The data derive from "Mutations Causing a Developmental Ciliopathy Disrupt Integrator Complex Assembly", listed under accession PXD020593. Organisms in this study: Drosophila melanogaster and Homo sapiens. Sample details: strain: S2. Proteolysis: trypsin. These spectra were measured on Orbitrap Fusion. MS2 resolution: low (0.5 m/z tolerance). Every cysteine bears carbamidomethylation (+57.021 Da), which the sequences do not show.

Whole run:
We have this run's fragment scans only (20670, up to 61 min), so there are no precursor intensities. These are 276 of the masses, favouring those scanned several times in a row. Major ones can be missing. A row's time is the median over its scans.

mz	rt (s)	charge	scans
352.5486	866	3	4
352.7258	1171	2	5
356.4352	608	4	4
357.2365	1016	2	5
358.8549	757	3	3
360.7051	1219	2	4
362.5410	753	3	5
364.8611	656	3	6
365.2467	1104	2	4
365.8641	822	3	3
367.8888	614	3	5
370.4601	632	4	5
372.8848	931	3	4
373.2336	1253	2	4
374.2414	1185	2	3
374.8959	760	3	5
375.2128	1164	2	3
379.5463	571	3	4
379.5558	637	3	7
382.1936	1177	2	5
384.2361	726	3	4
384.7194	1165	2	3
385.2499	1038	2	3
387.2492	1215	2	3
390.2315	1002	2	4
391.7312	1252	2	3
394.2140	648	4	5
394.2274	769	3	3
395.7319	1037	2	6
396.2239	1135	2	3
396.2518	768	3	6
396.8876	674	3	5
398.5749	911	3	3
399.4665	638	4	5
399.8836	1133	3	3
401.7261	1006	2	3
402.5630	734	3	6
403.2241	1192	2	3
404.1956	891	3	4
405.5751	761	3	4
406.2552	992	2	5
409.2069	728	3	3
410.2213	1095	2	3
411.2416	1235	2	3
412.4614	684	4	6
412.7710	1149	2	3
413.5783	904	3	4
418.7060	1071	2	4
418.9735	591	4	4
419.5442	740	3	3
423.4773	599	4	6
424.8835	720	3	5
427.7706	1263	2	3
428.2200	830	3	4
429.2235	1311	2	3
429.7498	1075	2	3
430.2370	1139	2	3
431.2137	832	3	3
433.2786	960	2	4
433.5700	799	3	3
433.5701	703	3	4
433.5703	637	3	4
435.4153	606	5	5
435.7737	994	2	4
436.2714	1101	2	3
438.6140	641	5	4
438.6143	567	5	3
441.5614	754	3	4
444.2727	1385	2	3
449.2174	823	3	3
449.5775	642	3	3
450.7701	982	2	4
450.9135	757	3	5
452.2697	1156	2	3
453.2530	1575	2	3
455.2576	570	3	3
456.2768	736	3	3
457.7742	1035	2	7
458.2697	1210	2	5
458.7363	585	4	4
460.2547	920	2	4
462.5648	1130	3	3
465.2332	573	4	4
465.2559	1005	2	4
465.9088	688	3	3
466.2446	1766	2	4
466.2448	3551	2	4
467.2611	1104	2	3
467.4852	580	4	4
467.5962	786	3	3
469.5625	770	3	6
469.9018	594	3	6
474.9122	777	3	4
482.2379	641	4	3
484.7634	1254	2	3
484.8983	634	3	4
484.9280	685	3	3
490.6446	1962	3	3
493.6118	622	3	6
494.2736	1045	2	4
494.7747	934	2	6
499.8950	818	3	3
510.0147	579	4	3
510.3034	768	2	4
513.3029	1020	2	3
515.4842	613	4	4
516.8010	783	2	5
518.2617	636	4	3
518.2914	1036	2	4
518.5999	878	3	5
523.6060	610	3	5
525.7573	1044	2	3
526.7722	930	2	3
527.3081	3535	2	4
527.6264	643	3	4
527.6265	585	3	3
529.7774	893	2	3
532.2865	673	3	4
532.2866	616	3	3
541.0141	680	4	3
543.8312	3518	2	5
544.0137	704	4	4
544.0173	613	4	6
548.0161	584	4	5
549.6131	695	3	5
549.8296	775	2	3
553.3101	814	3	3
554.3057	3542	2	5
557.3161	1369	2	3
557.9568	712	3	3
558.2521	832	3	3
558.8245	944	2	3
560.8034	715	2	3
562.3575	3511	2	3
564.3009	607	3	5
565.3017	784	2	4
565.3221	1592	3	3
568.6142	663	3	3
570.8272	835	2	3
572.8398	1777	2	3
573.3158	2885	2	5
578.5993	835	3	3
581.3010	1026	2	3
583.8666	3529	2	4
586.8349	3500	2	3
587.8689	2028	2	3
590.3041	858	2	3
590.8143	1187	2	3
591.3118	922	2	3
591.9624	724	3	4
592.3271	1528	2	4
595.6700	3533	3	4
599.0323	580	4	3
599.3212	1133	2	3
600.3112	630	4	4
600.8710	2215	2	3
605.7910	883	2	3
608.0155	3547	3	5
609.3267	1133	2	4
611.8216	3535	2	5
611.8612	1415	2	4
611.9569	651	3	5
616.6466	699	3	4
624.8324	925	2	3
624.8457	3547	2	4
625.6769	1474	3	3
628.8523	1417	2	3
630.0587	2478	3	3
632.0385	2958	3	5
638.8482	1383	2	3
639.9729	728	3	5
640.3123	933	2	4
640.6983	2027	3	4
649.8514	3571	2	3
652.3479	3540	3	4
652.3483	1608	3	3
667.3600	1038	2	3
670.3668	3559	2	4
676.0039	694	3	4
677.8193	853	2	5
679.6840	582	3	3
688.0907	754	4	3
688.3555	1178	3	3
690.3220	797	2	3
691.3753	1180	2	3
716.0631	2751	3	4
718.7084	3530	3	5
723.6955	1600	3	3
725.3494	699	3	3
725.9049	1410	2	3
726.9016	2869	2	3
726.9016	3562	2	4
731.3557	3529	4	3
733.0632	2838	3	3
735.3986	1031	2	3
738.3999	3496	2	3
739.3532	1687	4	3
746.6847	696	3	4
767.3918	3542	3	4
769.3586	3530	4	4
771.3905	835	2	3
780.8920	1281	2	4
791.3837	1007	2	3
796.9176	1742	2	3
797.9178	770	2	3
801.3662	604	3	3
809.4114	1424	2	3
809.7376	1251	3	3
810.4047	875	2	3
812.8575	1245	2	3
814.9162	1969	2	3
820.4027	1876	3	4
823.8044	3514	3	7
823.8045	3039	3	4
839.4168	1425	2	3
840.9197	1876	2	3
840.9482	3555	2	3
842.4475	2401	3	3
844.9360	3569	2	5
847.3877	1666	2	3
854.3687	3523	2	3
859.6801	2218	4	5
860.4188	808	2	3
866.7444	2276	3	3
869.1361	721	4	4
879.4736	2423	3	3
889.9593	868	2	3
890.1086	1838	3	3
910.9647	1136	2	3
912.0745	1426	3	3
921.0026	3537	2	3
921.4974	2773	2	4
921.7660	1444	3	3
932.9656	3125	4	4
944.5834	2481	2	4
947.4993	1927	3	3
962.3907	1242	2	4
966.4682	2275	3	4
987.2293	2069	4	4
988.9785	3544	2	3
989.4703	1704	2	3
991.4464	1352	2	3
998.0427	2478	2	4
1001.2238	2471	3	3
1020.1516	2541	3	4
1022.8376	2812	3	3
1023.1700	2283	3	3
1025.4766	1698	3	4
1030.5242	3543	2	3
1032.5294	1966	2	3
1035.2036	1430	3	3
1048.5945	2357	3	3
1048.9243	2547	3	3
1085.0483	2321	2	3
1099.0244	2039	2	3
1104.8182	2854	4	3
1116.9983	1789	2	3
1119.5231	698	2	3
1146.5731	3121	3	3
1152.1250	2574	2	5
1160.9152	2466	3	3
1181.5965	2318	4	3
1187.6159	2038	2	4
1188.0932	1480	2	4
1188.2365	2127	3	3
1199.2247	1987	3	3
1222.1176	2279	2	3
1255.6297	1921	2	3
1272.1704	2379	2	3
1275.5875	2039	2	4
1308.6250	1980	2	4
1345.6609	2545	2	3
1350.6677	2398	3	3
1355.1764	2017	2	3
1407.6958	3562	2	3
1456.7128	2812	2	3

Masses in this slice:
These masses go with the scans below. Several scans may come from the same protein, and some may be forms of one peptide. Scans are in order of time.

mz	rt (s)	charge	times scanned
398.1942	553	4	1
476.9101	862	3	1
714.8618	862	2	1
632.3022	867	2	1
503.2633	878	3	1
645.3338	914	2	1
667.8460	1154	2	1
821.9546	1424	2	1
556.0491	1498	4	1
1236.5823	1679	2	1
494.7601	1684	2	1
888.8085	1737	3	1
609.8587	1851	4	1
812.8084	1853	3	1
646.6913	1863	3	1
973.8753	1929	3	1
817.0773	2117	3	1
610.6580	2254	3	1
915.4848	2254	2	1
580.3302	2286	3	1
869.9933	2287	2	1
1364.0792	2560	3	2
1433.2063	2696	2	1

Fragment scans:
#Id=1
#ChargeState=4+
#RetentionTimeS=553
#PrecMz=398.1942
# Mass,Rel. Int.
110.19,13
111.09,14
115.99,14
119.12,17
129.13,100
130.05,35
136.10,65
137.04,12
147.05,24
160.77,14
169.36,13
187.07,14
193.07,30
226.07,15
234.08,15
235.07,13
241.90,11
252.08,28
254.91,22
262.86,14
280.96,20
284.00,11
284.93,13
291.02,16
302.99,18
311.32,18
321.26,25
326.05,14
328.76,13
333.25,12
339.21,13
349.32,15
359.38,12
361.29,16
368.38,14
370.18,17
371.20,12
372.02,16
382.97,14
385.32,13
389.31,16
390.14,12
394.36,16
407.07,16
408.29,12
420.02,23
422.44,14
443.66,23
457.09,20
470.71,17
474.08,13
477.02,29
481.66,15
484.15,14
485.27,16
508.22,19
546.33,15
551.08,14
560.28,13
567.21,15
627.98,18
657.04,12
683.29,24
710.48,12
Fragment annotation: imm H at 110.19; b2-H2O at 111.09; b2 or y1-H2O at 129.13; y1 at 147.05; b4 at 372.02; y7^2 at 389.31; b8^2 or y11^3 at 407.07; y5 at 567.21
Sequence: GAWGGCHSPLPPEPK
Reliability: good

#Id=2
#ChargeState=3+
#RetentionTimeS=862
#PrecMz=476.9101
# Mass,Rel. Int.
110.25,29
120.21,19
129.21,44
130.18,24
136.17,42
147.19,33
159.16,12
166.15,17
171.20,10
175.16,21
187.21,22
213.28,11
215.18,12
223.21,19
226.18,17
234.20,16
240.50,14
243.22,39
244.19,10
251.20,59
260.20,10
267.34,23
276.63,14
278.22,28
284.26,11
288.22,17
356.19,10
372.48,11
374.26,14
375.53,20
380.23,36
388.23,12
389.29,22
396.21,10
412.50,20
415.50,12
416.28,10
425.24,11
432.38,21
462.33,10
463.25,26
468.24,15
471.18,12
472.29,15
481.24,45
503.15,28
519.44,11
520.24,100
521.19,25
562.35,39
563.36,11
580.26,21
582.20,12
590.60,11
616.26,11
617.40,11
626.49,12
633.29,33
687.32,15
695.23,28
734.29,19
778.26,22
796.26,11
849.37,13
Fragment annotation: y1 at 147.19; b2 at 251.20; y2 at 278.22; b3 at 380.23; y3-H2O at 388.23; y7^2 at 425.24; b4-H2O at 463.25; prec-H2O^3 at 471.18; b4 at 481.24; y4 at 520.24; y4 13C at 521.19; b5-H2O at 562.35; b5-H2O 13C at 563.36; b5 at 580.26; y5 at 633.29; b6 at 695.23; y6 at 734.29; y7 at 849.37
Sequence: IHETVDTINQMK
Reliability: firm

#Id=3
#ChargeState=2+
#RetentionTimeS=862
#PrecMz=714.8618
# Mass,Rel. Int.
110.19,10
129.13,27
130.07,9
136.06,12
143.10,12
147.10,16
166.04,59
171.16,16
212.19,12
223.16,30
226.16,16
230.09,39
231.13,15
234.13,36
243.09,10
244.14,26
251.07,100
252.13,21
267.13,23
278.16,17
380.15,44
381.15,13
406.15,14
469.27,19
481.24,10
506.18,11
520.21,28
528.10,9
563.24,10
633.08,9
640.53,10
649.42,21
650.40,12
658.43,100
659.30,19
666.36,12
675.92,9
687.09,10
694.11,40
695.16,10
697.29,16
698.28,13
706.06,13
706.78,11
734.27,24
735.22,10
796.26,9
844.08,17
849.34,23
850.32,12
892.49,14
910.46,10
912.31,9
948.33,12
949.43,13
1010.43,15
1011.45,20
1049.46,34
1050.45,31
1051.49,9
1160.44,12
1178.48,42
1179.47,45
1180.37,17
The same neutral mass as scan 2, in a different charge state and at about the same time. Shared peaks include scan 2's b2, b3, b4, y1, y2, y4, y6 and y7.
Fragment annotation: y1-H2O at 129.13; y1 at 147.10; a2 at 223.16; b2 at 251.07; y2 at 278.16; b3 at 380.15; b3 13C at 381.15; y3 at 406.15; b4 at 481.24; y4 at 520.21; y11^2 at 658.43; prec-H2O^2 at 706.06; y6 at 734.27; y6 13C at 735.22; b7 at 796.26; y7 at 849.34; y7 13C at 850.32; y8 at 948.33; y9 at 1049.46; y10 at 1178.48
Sequence: IHETVDTINQMK
Reliability: firm

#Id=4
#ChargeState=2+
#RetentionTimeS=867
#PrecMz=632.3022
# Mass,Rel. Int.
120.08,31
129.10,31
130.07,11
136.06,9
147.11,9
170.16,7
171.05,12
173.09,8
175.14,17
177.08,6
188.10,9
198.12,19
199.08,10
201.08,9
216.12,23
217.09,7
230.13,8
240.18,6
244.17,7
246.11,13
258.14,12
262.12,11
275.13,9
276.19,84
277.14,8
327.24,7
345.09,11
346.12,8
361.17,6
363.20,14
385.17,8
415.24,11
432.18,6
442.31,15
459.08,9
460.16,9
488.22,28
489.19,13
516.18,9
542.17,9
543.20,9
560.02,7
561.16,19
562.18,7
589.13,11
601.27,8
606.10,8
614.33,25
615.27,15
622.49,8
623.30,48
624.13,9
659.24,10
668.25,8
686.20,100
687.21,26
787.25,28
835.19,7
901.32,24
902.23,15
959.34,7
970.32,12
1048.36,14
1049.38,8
Fragment annotation: imm F at 120.08; y1 at 175.14; a2 at 188.10; b2-H2O at 198.12; b2 at 216.12; y2-H2O at 258.14; y2 at 276.19; b3-H2O at 345.09; b3 at 363.20; y7-H2O^2 at 385.17; b4-H2O at 459.08; y4 at 488.22; b5-NH3 at 561.16; b5-NH3 13C at 562.18; y5 at 589.13; prec-H2O^2 at 623.30; y6 at 686.20; y6 13C at 687.21; y7 at 787.25; y8 at 901.32; y8 13C at 902.23; b9-H2O at 970.32; y9 at 1048.36; y9 13C at 1049.38
Sequence: QSFNTPTPDTR
Reliability: firm

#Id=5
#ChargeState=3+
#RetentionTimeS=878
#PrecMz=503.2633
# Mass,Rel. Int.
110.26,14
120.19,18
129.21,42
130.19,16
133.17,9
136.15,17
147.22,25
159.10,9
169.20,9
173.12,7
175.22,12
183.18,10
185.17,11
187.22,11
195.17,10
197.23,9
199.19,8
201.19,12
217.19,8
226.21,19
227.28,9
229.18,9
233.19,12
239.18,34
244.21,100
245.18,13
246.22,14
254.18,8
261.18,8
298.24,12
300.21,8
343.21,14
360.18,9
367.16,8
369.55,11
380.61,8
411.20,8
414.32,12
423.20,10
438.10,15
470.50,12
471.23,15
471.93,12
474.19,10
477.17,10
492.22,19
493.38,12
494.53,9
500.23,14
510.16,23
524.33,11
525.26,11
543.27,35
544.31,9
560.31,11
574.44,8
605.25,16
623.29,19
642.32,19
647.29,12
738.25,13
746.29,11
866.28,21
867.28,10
Fragment annotation: b2^2 at 120.19; y1-H2O at 129.21; y1 at 147.22; b2 at 239.18; y2 at 244.21; y3 at 343.21; b7^2 at 369.55; y4 at 414.32; b4 at 423.20; b5-H2O at 492.22; b5 at 510.16; y5-H2O at 525.26; y5 at 543.27; y5 13C at 544.31; b6-H2O at 605.25; b6 at 623.29; y6 at 642.32; b7 at 738.25; b8 at 866.28; b8 13C at 867.28
Sequence: THPSSIDQVEAVPK
Reliability: firm

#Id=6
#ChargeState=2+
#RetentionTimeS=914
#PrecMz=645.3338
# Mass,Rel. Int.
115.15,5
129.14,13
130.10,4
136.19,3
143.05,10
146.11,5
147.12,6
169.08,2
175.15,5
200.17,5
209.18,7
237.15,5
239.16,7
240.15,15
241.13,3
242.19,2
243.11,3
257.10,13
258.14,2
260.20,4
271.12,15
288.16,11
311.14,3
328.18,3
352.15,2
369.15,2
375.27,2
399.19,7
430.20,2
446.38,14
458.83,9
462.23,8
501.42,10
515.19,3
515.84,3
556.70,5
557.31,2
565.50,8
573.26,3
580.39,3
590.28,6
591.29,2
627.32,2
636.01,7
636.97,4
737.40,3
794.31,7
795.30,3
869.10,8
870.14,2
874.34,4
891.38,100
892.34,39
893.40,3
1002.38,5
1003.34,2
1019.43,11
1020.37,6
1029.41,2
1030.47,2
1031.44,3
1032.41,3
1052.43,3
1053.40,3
Fragment annotation: a2 at 115.15; b2 at 143.05; y1 at 175.15; a3 at 243.11; b3 at 271.12; y2 at 288.16; y6^2 at 369.15; y3 at 375.27; b4 at 399.19; y8^2 at 446.38; y4 at 462.23; y9-H2O^2 at 501.42; y5-NH3 at 573.26; y5 at 590.28; y5 13C at 591.29; y6 at 737.40; y7 at 794.31; y7 13C at 795.30; y8 at 891.38; y8 13C at 892.34; y9 at 1019.43; y9 13C at 1020.37
Sequence: AAQQPGFQSSLR
Reliability: firm

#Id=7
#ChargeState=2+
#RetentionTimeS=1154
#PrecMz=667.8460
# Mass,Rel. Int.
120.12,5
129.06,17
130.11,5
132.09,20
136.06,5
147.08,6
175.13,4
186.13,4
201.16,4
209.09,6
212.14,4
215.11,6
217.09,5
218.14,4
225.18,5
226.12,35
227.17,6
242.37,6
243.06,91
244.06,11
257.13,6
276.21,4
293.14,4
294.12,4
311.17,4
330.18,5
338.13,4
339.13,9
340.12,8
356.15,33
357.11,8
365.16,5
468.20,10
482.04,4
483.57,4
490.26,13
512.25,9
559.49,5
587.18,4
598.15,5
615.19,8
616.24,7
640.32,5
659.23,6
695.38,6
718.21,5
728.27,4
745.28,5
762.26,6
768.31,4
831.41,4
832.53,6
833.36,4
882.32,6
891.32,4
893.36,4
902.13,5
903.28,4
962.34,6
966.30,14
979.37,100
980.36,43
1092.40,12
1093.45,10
Fragment annotation: imm F at 120.12; y1-H2O at 129.06; y1 at 147.08; a2 at 215.11; b2-NH3 at 226.12; b2 at 243.06; b3-H2O at 338.13; b3-NH3 at 339.13; b3 at 356.15; b3 13C at 357.11; y3 at 365.16; y8^2 at 490.26; y4 at 512.25; y5 at 640.32; b6 at 695.38; y6 at 768.31; y7 at 882.32; y8-NH3 at 962.34; y8 at 979.37; y8 13C at 980.36; y9 at 1092.40; y9 13C at 1093.45
Sequence: NQIPNQQFFAK
Reliability: firm

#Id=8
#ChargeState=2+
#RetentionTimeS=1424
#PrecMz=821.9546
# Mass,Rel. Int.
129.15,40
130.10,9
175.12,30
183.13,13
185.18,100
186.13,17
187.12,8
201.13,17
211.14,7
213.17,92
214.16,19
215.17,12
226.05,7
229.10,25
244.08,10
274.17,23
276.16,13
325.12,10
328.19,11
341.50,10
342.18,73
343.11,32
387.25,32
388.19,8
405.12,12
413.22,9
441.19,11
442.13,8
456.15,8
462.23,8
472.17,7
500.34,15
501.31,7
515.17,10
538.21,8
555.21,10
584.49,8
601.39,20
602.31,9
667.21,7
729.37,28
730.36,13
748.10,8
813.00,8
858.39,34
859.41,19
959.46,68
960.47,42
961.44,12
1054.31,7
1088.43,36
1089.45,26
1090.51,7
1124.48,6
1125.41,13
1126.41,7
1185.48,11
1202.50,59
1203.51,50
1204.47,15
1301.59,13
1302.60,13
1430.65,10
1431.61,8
Fragment annotation: y1 at 175.12; a2 at 185.18; b2 at 213.17; y2 at 274.17; b3-NH3 at 325.12; b3 at 342.18; y3 at 387.25; y3 13C at 388.19; a4 at 413.22; b4 at 441.19; y4 at 500.34; b5-NH3 at 538.21; b5 at 555.21; y5-NH3 at 584.49; y5 at 601.39; y5 13C at 602.31; b6-NH3 at 667.21; y6 at 729.37; y6 13C at 730.36; prec-H2O^2 at 813.00; y7 at 858.39; y7 13C at 859.41; y8 at 959.46; y8 13C at 960.47; y9 at 1088.43; y9 13C at 1089.45; y10 at 1202.50; y10 13C at 1203.51; y11 at 1301.59; y11 13C at 1302.60; y12 at 1430.65; y12 13C at 1431.61
Sequence: IVEVNETEQTLLVR
Reliability: firm

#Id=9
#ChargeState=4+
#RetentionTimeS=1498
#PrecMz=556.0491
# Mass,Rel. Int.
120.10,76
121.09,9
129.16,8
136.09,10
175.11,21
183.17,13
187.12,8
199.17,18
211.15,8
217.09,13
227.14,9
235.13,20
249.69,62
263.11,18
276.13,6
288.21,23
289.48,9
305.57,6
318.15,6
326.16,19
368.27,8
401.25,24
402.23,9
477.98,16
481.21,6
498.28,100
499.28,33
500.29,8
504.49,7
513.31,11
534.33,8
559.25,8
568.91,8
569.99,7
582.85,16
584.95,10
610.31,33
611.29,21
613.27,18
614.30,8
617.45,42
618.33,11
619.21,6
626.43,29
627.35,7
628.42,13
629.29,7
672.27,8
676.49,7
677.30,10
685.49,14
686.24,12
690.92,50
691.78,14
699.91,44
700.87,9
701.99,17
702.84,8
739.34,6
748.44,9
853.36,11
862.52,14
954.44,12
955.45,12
Fragment annotation: imm F at 120.10; imm Y at 136.09; y1 at 175.11; a2 at 199.17; b2 at 227.14; y4^2 at 249.69; y2 at 288.21; y3 at 401.25; y3 13C at 402.23; y4 at 498.28; y4 13C at 499.28; b10^2 at 582.85; y5 at 613.27; y5 13C at 614.30; b11-H2O^2 at 617.45; b11^2 at 626.43; b12-H2O^2 at 690.92; b12^2 at 699.91; b13-H2O^2 at 739.34; b13^2 at 748.44; b15-H2O^2 at 853.36; b15^2 at 862.52
Sequence: LLEHNGVTYHSFPLDPIIR
Reliability: firm

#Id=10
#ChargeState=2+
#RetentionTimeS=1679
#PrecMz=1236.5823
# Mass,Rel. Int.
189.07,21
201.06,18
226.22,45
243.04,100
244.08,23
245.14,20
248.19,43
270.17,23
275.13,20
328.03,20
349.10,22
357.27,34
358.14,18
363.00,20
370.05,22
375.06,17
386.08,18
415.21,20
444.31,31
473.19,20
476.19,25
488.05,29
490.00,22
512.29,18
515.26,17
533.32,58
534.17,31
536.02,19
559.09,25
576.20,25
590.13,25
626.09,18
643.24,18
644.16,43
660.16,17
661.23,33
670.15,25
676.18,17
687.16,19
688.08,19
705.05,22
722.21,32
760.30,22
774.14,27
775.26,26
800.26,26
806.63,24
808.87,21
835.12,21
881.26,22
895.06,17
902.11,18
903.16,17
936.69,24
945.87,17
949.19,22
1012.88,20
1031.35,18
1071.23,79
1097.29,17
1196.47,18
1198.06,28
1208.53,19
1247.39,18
Fragment annotation: b2 at 243.04; y2 at 248.19; y3 at 363.00; y4 at 476.19; b4 at 488.05; y5-H2O at 515.26; y5 at 533.32; y6-H2O at 643.24; y6 at 661.23; b6-NH3 at 705.05; b6 at 722.21; y7 at 774.14; b7 at 835.12; b8-NH3 or y17^2 at 949.19; y9 at 1031.35; b11-NH3 at 1208.53
Sequence: NQMNSFLMSTASQQEIQGLDTK at M+1
Reliability: firm

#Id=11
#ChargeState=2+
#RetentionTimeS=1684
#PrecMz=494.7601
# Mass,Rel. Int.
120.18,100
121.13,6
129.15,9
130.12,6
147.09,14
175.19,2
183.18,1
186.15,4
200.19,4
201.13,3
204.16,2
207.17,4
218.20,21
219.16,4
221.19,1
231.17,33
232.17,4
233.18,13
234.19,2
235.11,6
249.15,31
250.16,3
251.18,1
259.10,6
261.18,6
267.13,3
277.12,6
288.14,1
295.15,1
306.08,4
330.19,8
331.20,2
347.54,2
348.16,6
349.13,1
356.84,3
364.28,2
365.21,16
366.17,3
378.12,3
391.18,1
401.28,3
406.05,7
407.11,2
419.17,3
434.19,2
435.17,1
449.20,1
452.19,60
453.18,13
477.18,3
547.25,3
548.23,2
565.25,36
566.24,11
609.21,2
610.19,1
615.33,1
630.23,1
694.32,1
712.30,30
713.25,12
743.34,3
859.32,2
Fragment annotation: imm F at 120.18; y1-H2O at 129.15; y1 at 147.09; y2-H2O at 200.19; y2 at 218.20; a2 at 249.15; b2-H2O at 259.10; b2 at 277.12; y6^2 at 356.84; y3 at 365.21; y3 13C at 366.17; y4 at 452.19; y4 13C at 453.18; y5-H2O at 547.25; y5 at 565.25; y5 13C at 566.24; y6 at 712.30; y6 13C at 713.25; a6 at 743.34
Sequence: EFFLSFAK
Reliability: firm

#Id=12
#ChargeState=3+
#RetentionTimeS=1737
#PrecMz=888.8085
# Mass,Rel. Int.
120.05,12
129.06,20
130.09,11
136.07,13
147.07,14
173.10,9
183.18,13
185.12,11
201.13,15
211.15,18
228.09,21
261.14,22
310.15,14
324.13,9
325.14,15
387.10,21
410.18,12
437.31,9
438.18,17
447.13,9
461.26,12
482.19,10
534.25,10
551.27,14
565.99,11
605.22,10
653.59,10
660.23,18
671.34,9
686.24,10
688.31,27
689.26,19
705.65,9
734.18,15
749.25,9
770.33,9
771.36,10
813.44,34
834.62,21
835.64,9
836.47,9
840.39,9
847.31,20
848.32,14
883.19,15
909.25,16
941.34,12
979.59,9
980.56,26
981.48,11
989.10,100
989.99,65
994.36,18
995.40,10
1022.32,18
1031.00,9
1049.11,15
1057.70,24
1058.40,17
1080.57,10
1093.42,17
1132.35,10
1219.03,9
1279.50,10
Fragment annotation: imm F at 120.05; y1-H2O at 129.06; y1 at 147.07; b2 at 228.09; y2 at 261.14; b3 at 325.14; a4 at 410.18; b4 at 438.18; y4 at 461.26; b5-NH3 at 534.25; b5 at 551.27; y6 at 605.22; b6 at 688.31; y7 at 734.18; y22^3 at 813.44; y15^2 at 834.62; y8 at 847.31; y8 13C at 848.32; y18^2 at 989.10; y9 at 994.36; y9 13C at 995.40; b18^2 at 1031.00; y19^2 at 1057.70; y22^2 at 1219.03
Sequence: LNPLLHPPDPIVINHFIESGAENK
Reliability: firm

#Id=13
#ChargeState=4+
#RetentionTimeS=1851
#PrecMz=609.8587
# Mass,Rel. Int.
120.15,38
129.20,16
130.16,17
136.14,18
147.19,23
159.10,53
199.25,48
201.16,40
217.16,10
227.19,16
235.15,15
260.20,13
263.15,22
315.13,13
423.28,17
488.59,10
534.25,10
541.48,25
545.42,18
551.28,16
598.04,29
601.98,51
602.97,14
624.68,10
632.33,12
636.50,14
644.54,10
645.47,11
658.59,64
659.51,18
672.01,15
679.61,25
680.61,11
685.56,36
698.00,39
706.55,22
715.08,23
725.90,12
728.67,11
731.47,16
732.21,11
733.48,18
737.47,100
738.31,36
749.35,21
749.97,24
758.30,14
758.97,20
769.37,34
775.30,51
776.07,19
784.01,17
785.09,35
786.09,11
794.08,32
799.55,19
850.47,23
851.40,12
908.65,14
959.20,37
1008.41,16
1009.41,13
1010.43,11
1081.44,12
Fragment annotation: y1-H2O at 129.20; imm Y at 136.14; y1 at 147.19; imm W at 159.10; a2 at 199.25; b2 at 227.19; y2 at 260.20; y3 at 423.28; y4-NH3 at 534.25; y4 at 551.28; b11^2 at 601.98; b12^2 at 658.59; y17^3 at 685.56; b13^2 at 715.08; y5 at 737.47; y5 13C at 738.31; b7 at 749.35; y20^3 at 775.30; b15-H2O^2 or y13-H2O^2 at 785.09; y13^2 or b15^2 at 794.08; y6 or b8 at 850.47; y15^2 at 908.65; y16^2 at 959.20; y8 at 1008.41; y8 13C at 1009.41
Sequence: LLGVHTQTRPVIISALWQYIK
Reliability: firm

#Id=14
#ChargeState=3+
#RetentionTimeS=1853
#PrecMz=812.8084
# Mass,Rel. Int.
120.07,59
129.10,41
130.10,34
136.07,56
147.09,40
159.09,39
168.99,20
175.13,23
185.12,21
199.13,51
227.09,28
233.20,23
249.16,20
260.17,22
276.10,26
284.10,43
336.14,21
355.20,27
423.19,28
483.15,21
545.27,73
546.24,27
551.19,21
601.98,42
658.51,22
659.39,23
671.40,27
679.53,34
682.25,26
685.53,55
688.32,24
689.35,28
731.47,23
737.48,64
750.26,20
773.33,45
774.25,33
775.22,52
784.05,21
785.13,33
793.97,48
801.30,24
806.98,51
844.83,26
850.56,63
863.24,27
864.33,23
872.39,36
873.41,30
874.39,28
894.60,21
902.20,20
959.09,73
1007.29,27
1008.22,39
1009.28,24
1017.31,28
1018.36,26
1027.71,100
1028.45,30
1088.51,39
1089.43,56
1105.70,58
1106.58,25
Same neutral mass as scan 13, at another charge and at about the same time. Shared peaks include that scan's y1, y2, y3, y4, y5, y16^2, y17^3 and y20^3.
Fragment annotation: y1-H2O at 129.10; imm Y at 136.07; y1 at 147.09; imm W at 159.09; a2 at 199.13; b2 at 227.09; y2 at 260.17; y4^2 at 276.10; b3 at 284.10; y3 at 423.19; y4 at 551.19; b11^2 at 601.98; b12^2 or y11-H2O^2 at 658.51; y17^3 at 685.53; b7-H2O at 731.47; y5 at 737.48; y20^3 at 775.22; y13^2 or b15^2 at 793.97; prec-H2O^3 at 806.98; y14^2 at 844.83; y16^2 at 959.09; y17^2 at 1027.71; b19^2 at 1089.43; y19^2 at 1105.70
Sequence: LLGVHTQTRPVIISALWQYIK
Reliability: firm

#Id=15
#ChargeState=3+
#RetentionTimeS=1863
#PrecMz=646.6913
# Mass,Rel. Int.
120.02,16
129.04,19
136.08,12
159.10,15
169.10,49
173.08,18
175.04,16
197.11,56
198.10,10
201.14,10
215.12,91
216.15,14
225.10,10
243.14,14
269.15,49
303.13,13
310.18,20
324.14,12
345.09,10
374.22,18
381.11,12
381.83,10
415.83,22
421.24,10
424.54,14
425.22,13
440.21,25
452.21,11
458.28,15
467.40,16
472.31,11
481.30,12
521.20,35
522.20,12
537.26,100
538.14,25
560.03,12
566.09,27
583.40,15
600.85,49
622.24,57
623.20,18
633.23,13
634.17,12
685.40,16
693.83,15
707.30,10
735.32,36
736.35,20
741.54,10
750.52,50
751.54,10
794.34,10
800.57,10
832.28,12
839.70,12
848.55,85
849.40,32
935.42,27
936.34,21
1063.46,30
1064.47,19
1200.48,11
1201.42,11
Fragment annotation: imm F at 120.02; imm W at 159.10; y1 at 175.04; a2 at 215.12; b2-H2O at 225.10; b2 at 243.14; y2 at 303.13; y3 at 374.22; b4-H2O at 421.24; y4 at 521.20; y4 13C at 522.20; y14^3 at 566.09; y10^2 at 600.85; y5 at 622.24; y5 13C at 623.20; y11^2 at 693.83; y6 at 735.32; y6 13C at 736.35; y12^2 at 750.52; y14^2 or y7 at 848.55; y8 at 935.42; y9 at 1063.46; y9 13C at 1064.47; y10 at 1200.48
Sequence: ELPVLWHQSLLTFAQR
Reliability: firm

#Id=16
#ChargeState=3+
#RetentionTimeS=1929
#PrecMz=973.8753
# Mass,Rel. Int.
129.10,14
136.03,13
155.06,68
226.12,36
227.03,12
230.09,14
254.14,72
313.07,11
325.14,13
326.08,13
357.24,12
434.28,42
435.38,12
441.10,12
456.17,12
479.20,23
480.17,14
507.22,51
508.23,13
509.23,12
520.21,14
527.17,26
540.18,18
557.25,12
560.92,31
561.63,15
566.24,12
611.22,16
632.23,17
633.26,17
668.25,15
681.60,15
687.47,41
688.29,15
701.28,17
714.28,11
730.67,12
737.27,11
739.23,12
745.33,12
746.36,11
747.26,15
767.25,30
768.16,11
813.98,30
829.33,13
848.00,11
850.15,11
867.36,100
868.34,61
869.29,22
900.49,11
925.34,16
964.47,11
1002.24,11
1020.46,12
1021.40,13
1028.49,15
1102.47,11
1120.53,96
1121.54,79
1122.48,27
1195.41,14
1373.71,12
Fragment annotation: nothing assigned
Sequence: not identified

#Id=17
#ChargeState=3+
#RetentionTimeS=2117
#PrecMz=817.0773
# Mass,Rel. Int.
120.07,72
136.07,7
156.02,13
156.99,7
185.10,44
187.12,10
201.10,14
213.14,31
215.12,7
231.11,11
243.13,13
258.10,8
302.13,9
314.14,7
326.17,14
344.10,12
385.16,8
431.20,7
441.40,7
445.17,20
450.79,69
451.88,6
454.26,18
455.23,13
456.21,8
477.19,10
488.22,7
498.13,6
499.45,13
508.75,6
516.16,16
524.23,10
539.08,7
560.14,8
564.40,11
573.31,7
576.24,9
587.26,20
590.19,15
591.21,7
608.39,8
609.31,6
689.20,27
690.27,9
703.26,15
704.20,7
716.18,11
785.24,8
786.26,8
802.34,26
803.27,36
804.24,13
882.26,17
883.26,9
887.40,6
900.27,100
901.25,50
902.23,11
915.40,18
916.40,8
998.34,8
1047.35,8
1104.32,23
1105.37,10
Fragment annotation: imm F at 120.07; imm Y at 136.07; y1 at 156.02; a2 at 185.10; b2 at 213.14; y2 at 243.13; b3 at 326.17; y3 at 344.10; y4 at 445.17; y9^2 at 450.79; y5-H2O at 498.13; y5 at 516.16; y10^2 at 524.23; y6 at 587.26; a5 at 590.19; y12-H2O^2 at 608.39; b6 at 689.20; b6 13C at 690.27; y7 at 716.18; y8-H2O at 785.24; b7 at 802.34; y8 at 803.27; y8 13C at 804.24; y9-H2O at 882.26; y9-H2O 13C at 883.26; a8 at 887.40; y9 at 900.27; y9 13C at 901.25; b8 at 915.40; y10 at 1047.35; y11 or b21^2 at 1104.32
Sequence: VILEYALITEAEGFPSEAATTSH
Reliability: firm

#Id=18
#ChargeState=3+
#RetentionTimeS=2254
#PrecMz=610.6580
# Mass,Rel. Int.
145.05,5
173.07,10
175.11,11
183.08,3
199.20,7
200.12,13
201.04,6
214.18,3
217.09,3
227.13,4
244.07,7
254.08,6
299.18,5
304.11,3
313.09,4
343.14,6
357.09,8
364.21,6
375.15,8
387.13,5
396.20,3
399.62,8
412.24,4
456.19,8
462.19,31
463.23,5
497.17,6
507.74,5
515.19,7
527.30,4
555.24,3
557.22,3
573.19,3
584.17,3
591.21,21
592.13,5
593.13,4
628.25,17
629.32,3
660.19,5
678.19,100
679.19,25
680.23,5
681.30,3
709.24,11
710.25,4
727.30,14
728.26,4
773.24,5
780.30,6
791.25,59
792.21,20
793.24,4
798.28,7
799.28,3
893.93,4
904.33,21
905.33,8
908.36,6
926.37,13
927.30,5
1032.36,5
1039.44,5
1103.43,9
Fragment annotation: a2 at 145.05; b2 at 173.07; y1 at 175.11; a3 at 244.07; b3-H2O at 254.08; y2 at 304.11; y3-H2O at 357.09; y3 at 375.15; b4 at 387.13; b8^2 at 399.62; y4 at 462.19; y4 13C at 463.23; b5-H2O at 497.17; b5 at 515.19; y5-H2O at 573.19; y5 at 591.21; y5 13C at 592.13; b6 at 628.25; b6 13C at 629.32; y6-H2O at 660.19; y6 at 678.19; y6 13C at 679.19; b7-H2O at 709.24; b7 at 727.30; y7 at 791.25; y7 13C at 792.21; b8 at 798.28; b8 13C at 799.28; y8 at 904.33; y8 13C at 905.33; b9-H2O at 908.36; b9 at 926.37; b9 13C at 927.30; y9 at 1032.36; b10 at 1039.44; y10 at 1103.43
Sequence: ATVDQIVAQILSESAER
Reliability: firm

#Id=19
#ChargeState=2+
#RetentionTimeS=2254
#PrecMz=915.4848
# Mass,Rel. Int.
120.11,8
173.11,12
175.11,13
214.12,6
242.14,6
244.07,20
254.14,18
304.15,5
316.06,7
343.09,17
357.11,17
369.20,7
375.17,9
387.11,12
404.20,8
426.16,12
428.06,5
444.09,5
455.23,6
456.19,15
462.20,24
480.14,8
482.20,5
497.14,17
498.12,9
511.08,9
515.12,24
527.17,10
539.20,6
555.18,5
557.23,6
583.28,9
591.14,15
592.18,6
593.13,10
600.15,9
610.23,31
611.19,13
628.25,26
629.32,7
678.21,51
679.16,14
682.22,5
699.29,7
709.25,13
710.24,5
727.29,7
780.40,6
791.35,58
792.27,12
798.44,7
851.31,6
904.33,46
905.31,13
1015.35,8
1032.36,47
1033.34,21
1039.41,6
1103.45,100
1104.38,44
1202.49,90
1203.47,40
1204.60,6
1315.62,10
Same neutral mass as scan 18, in a different charge state and at about the same time. Shared peaks include scan 18's y3, y4, y5, y6, y7, y8, y9 and y10.
Fragment annotation: b2 at 173.11; y1 at 175.11; a3 at 244.07; b3-H2O at 254.14; y2 at 304.15; y3-H2O at 357.11; b4-H2O at 369.20; y3 at 375.17; b4 at 387.11; y4-H2O at 444.09; y4 at 462.20; b5-H2O at 497.14; b5 at 515.12; y5 at 591.14; y5 13C at 592.18; a6 at 600.15; b6-H2O at 610.23; b6 at 628.25; b6 13C at 629.32; y6 at 678.21; y6 13C at 679.16; a7 at 699.29; b7-H2O at 709.25; b7 at 727.29; b8-H2O at 780.40; y7 at 791.35; y7 13C at 792.27; b8 at 798.44; y8 at 904.33; y8 13C at 905.31; y9-NH3 at 1015.35; y9 at 1032.36; y9 13C at 1033.34; b10 at 1039.41; y10 at 1103.45; y10 13C at 1104.38; y11 at 1202.49; y11 13C at 1203.47; y12 at 1315.62
Sequence: ATVDQIVAQILSESAER
Reliability: firm

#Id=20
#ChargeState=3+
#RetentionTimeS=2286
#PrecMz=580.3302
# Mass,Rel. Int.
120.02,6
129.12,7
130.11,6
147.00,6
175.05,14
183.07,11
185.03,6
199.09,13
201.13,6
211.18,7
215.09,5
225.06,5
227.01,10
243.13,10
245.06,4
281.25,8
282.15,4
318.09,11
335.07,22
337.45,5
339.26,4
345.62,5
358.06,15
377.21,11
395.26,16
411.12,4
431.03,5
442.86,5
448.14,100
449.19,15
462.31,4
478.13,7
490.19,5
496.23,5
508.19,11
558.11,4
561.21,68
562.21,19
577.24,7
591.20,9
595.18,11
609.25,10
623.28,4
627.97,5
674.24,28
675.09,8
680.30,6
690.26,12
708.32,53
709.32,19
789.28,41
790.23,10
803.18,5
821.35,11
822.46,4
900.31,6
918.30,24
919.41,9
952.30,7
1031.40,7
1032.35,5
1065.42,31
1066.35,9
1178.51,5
Fragment annotation: y1 at 175.05; a2 at 183.07; b2 at 211.18; y4^2 at 281.25; y2-NH3 at 318.09; y2 at 335.07; b7-H2O^2 at 345.62; b4-H2O at 377.21; y6^2 or b4 at 395.26; b8^2 at 411.12; y3-NH3 at 431.03; y3 at 448.14; y3 13C at 449.19; b5-H2O at 490.19; b5 at 508.19; y4 at 561.21; y4 13C at 562.21; b6-H2O at 591.20; b6 at 609.25; y5 at 674.24; y5 13C at 675.09; b7-H2O at 690.26; b7 at 708.32; b7 13C at 709.32; y6 at 789.28; y6 13C at 790.23; b8 at 821.35; b8 13C at 822.46; y7-H2O at 900.31; y7 at 918.30; y7 13C at 919.41; y8 at 1031.40; y8 13C at 1032.35; b10 at 1065.42; b10 13C at 1066.35; b11 at 1178.51
Sequence: IPPSITVLEDLIICR
Reliability: firm

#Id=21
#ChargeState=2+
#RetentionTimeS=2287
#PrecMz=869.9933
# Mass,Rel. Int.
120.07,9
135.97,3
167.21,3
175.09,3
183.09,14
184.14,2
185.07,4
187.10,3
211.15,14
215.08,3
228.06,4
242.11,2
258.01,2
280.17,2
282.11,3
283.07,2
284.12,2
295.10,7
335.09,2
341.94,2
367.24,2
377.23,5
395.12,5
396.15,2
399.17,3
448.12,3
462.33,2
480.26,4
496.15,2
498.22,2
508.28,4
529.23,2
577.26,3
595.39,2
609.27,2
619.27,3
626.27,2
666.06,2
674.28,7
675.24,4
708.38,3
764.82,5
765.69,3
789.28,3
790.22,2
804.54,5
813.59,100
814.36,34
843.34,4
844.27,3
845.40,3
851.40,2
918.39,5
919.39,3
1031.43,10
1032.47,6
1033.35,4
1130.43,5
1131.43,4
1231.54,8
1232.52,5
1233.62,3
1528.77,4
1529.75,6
Same neutral mass as scan 20, in a different charge state and at about the same time. Shared peaks include that scan's b7, y1, y2, y3, y5, y6, y7 and y8.
Fragment annotation: y1 at 175.09; a2 at 183.09; b2 at 211.15; a3 at 280.17; y2 at 335.09; a4 at 367.24; b4-H2O at 377.23; b4 at 395.12; y3 at 448.12; a5 at 480.26; b5 at 508.28; b6 at 609.27; y5 at 674.28; y5 13C at 675.24; b7 at 708.38; y13^2 at 764.82; y6 at 789.28; y14^2 at 813.59; y7 at 918.39; y7 13C at 919.39; y8 at 1031.43; y8 13C at 1032.47; y9 at 1130.43; y9 13C at 1131.43; y10 at 1231.54; y10 13C at 1232.52; y13 at 1528.77
Sequence: IPPSITVLEDLIICR
Reliability: firm

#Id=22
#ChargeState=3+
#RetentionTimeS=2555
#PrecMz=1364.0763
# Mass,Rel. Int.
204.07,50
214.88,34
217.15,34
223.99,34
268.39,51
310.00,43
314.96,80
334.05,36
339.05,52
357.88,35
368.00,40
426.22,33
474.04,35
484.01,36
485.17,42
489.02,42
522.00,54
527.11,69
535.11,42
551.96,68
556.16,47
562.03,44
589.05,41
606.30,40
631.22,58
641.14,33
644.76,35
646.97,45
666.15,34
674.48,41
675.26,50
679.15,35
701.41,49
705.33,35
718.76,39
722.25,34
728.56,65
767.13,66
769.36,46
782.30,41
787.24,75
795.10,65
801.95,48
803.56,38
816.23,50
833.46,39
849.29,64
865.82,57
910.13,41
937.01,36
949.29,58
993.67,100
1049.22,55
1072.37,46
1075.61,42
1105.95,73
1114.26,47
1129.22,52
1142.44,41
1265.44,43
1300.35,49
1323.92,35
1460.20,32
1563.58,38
Fragment annotation: nothing assigned
Sequence: no reliable match

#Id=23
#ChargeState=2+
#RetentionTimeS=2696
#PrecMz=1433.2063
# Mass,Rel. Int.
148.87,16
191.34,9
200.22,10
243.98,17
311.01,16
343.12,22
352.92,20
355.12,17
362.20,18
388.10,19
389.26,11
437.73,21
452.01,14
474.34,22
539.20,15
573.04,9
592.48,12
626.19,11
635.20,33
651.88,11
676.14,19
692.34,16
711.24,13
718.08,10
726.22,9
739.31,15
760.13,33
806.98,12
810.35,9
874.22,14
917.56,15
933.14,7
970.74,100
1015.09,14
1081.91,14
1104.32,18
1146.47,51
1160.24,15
Fragment annotation: nothing assigned
Sequence: unknown

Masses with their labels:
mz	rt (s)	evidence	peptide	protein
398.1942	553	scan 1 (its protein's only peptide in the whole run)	GAWGGCHSPLPPEPK	TMTC1 (rests on one peptide)
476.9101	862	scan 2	IHETVDTINQMK	Bap60
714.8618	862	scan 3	IHETVDTINQMK	Bap60
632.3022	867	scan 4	QSFNTPTPDTR	MBD-R2
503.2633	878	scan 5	THPSSIDQVEAVPK	MBD-R2
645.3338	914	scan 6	AAQQPGFQSSLR	Bap60
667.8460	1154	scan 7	NQIPNQQFFAK	MBD-R2
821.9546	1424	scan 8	IVEVNETEQTLLVR	MBD-R2
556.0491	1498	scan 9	LLEHNGVTYHSFPLDPIIR	MBD-R2
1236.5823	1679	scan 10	NQMNSFLMSTASQQEIQGLDTK at M+1	Bap60
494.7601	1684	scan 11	EFFLSFAK	Bap60
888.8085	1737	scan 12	LNPLLHPPDPIVINHFIESGAENK	Bap60
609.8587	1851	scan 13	LLGVHTQTRPVIISALWQYIK	Bap60
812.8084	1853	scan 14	LLGVHTQTRPVIISALWQYIK	Bap60
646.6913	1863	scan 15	ELPVLWHQSLLTFAQR	bys
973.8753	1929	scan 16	unknown	-
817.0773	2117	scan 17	VILEYALITEAEGFPSEAATTSH	Ype
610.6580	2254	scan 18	ATVDQIVAQILSESAER	MBD-R2
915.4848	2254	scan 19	ATVDQIVAQILSESAER	MBD-R2
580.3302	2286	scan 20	IPPSITVLEDLIICR	Mybbp1A
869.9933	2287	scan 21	IPPSITVLEDLIICR	Mybbp1A
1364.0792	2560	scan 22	unknown	-
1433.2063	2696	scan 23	unknown	-

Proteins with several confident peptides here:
- Scans 2, 3, 6, 10, 11, 12, 13 and 14: 6 peptides of Brahma-associated protein of 60 kDa (Bap60, Q9VYG2). These scans cover residues 77-88, 305-325, 362-385, 402-435 and 439-446 of its 515 residues.
- Scans 4, 5, 7, 8, 9, 18 and 19: 6 peptides of Protein MBD-R2 (MBD-R2, Q9VGA4). These scans cover residues 16-34, 127-143, 235-248, 686-710 and 833-843 of its 1169 residues.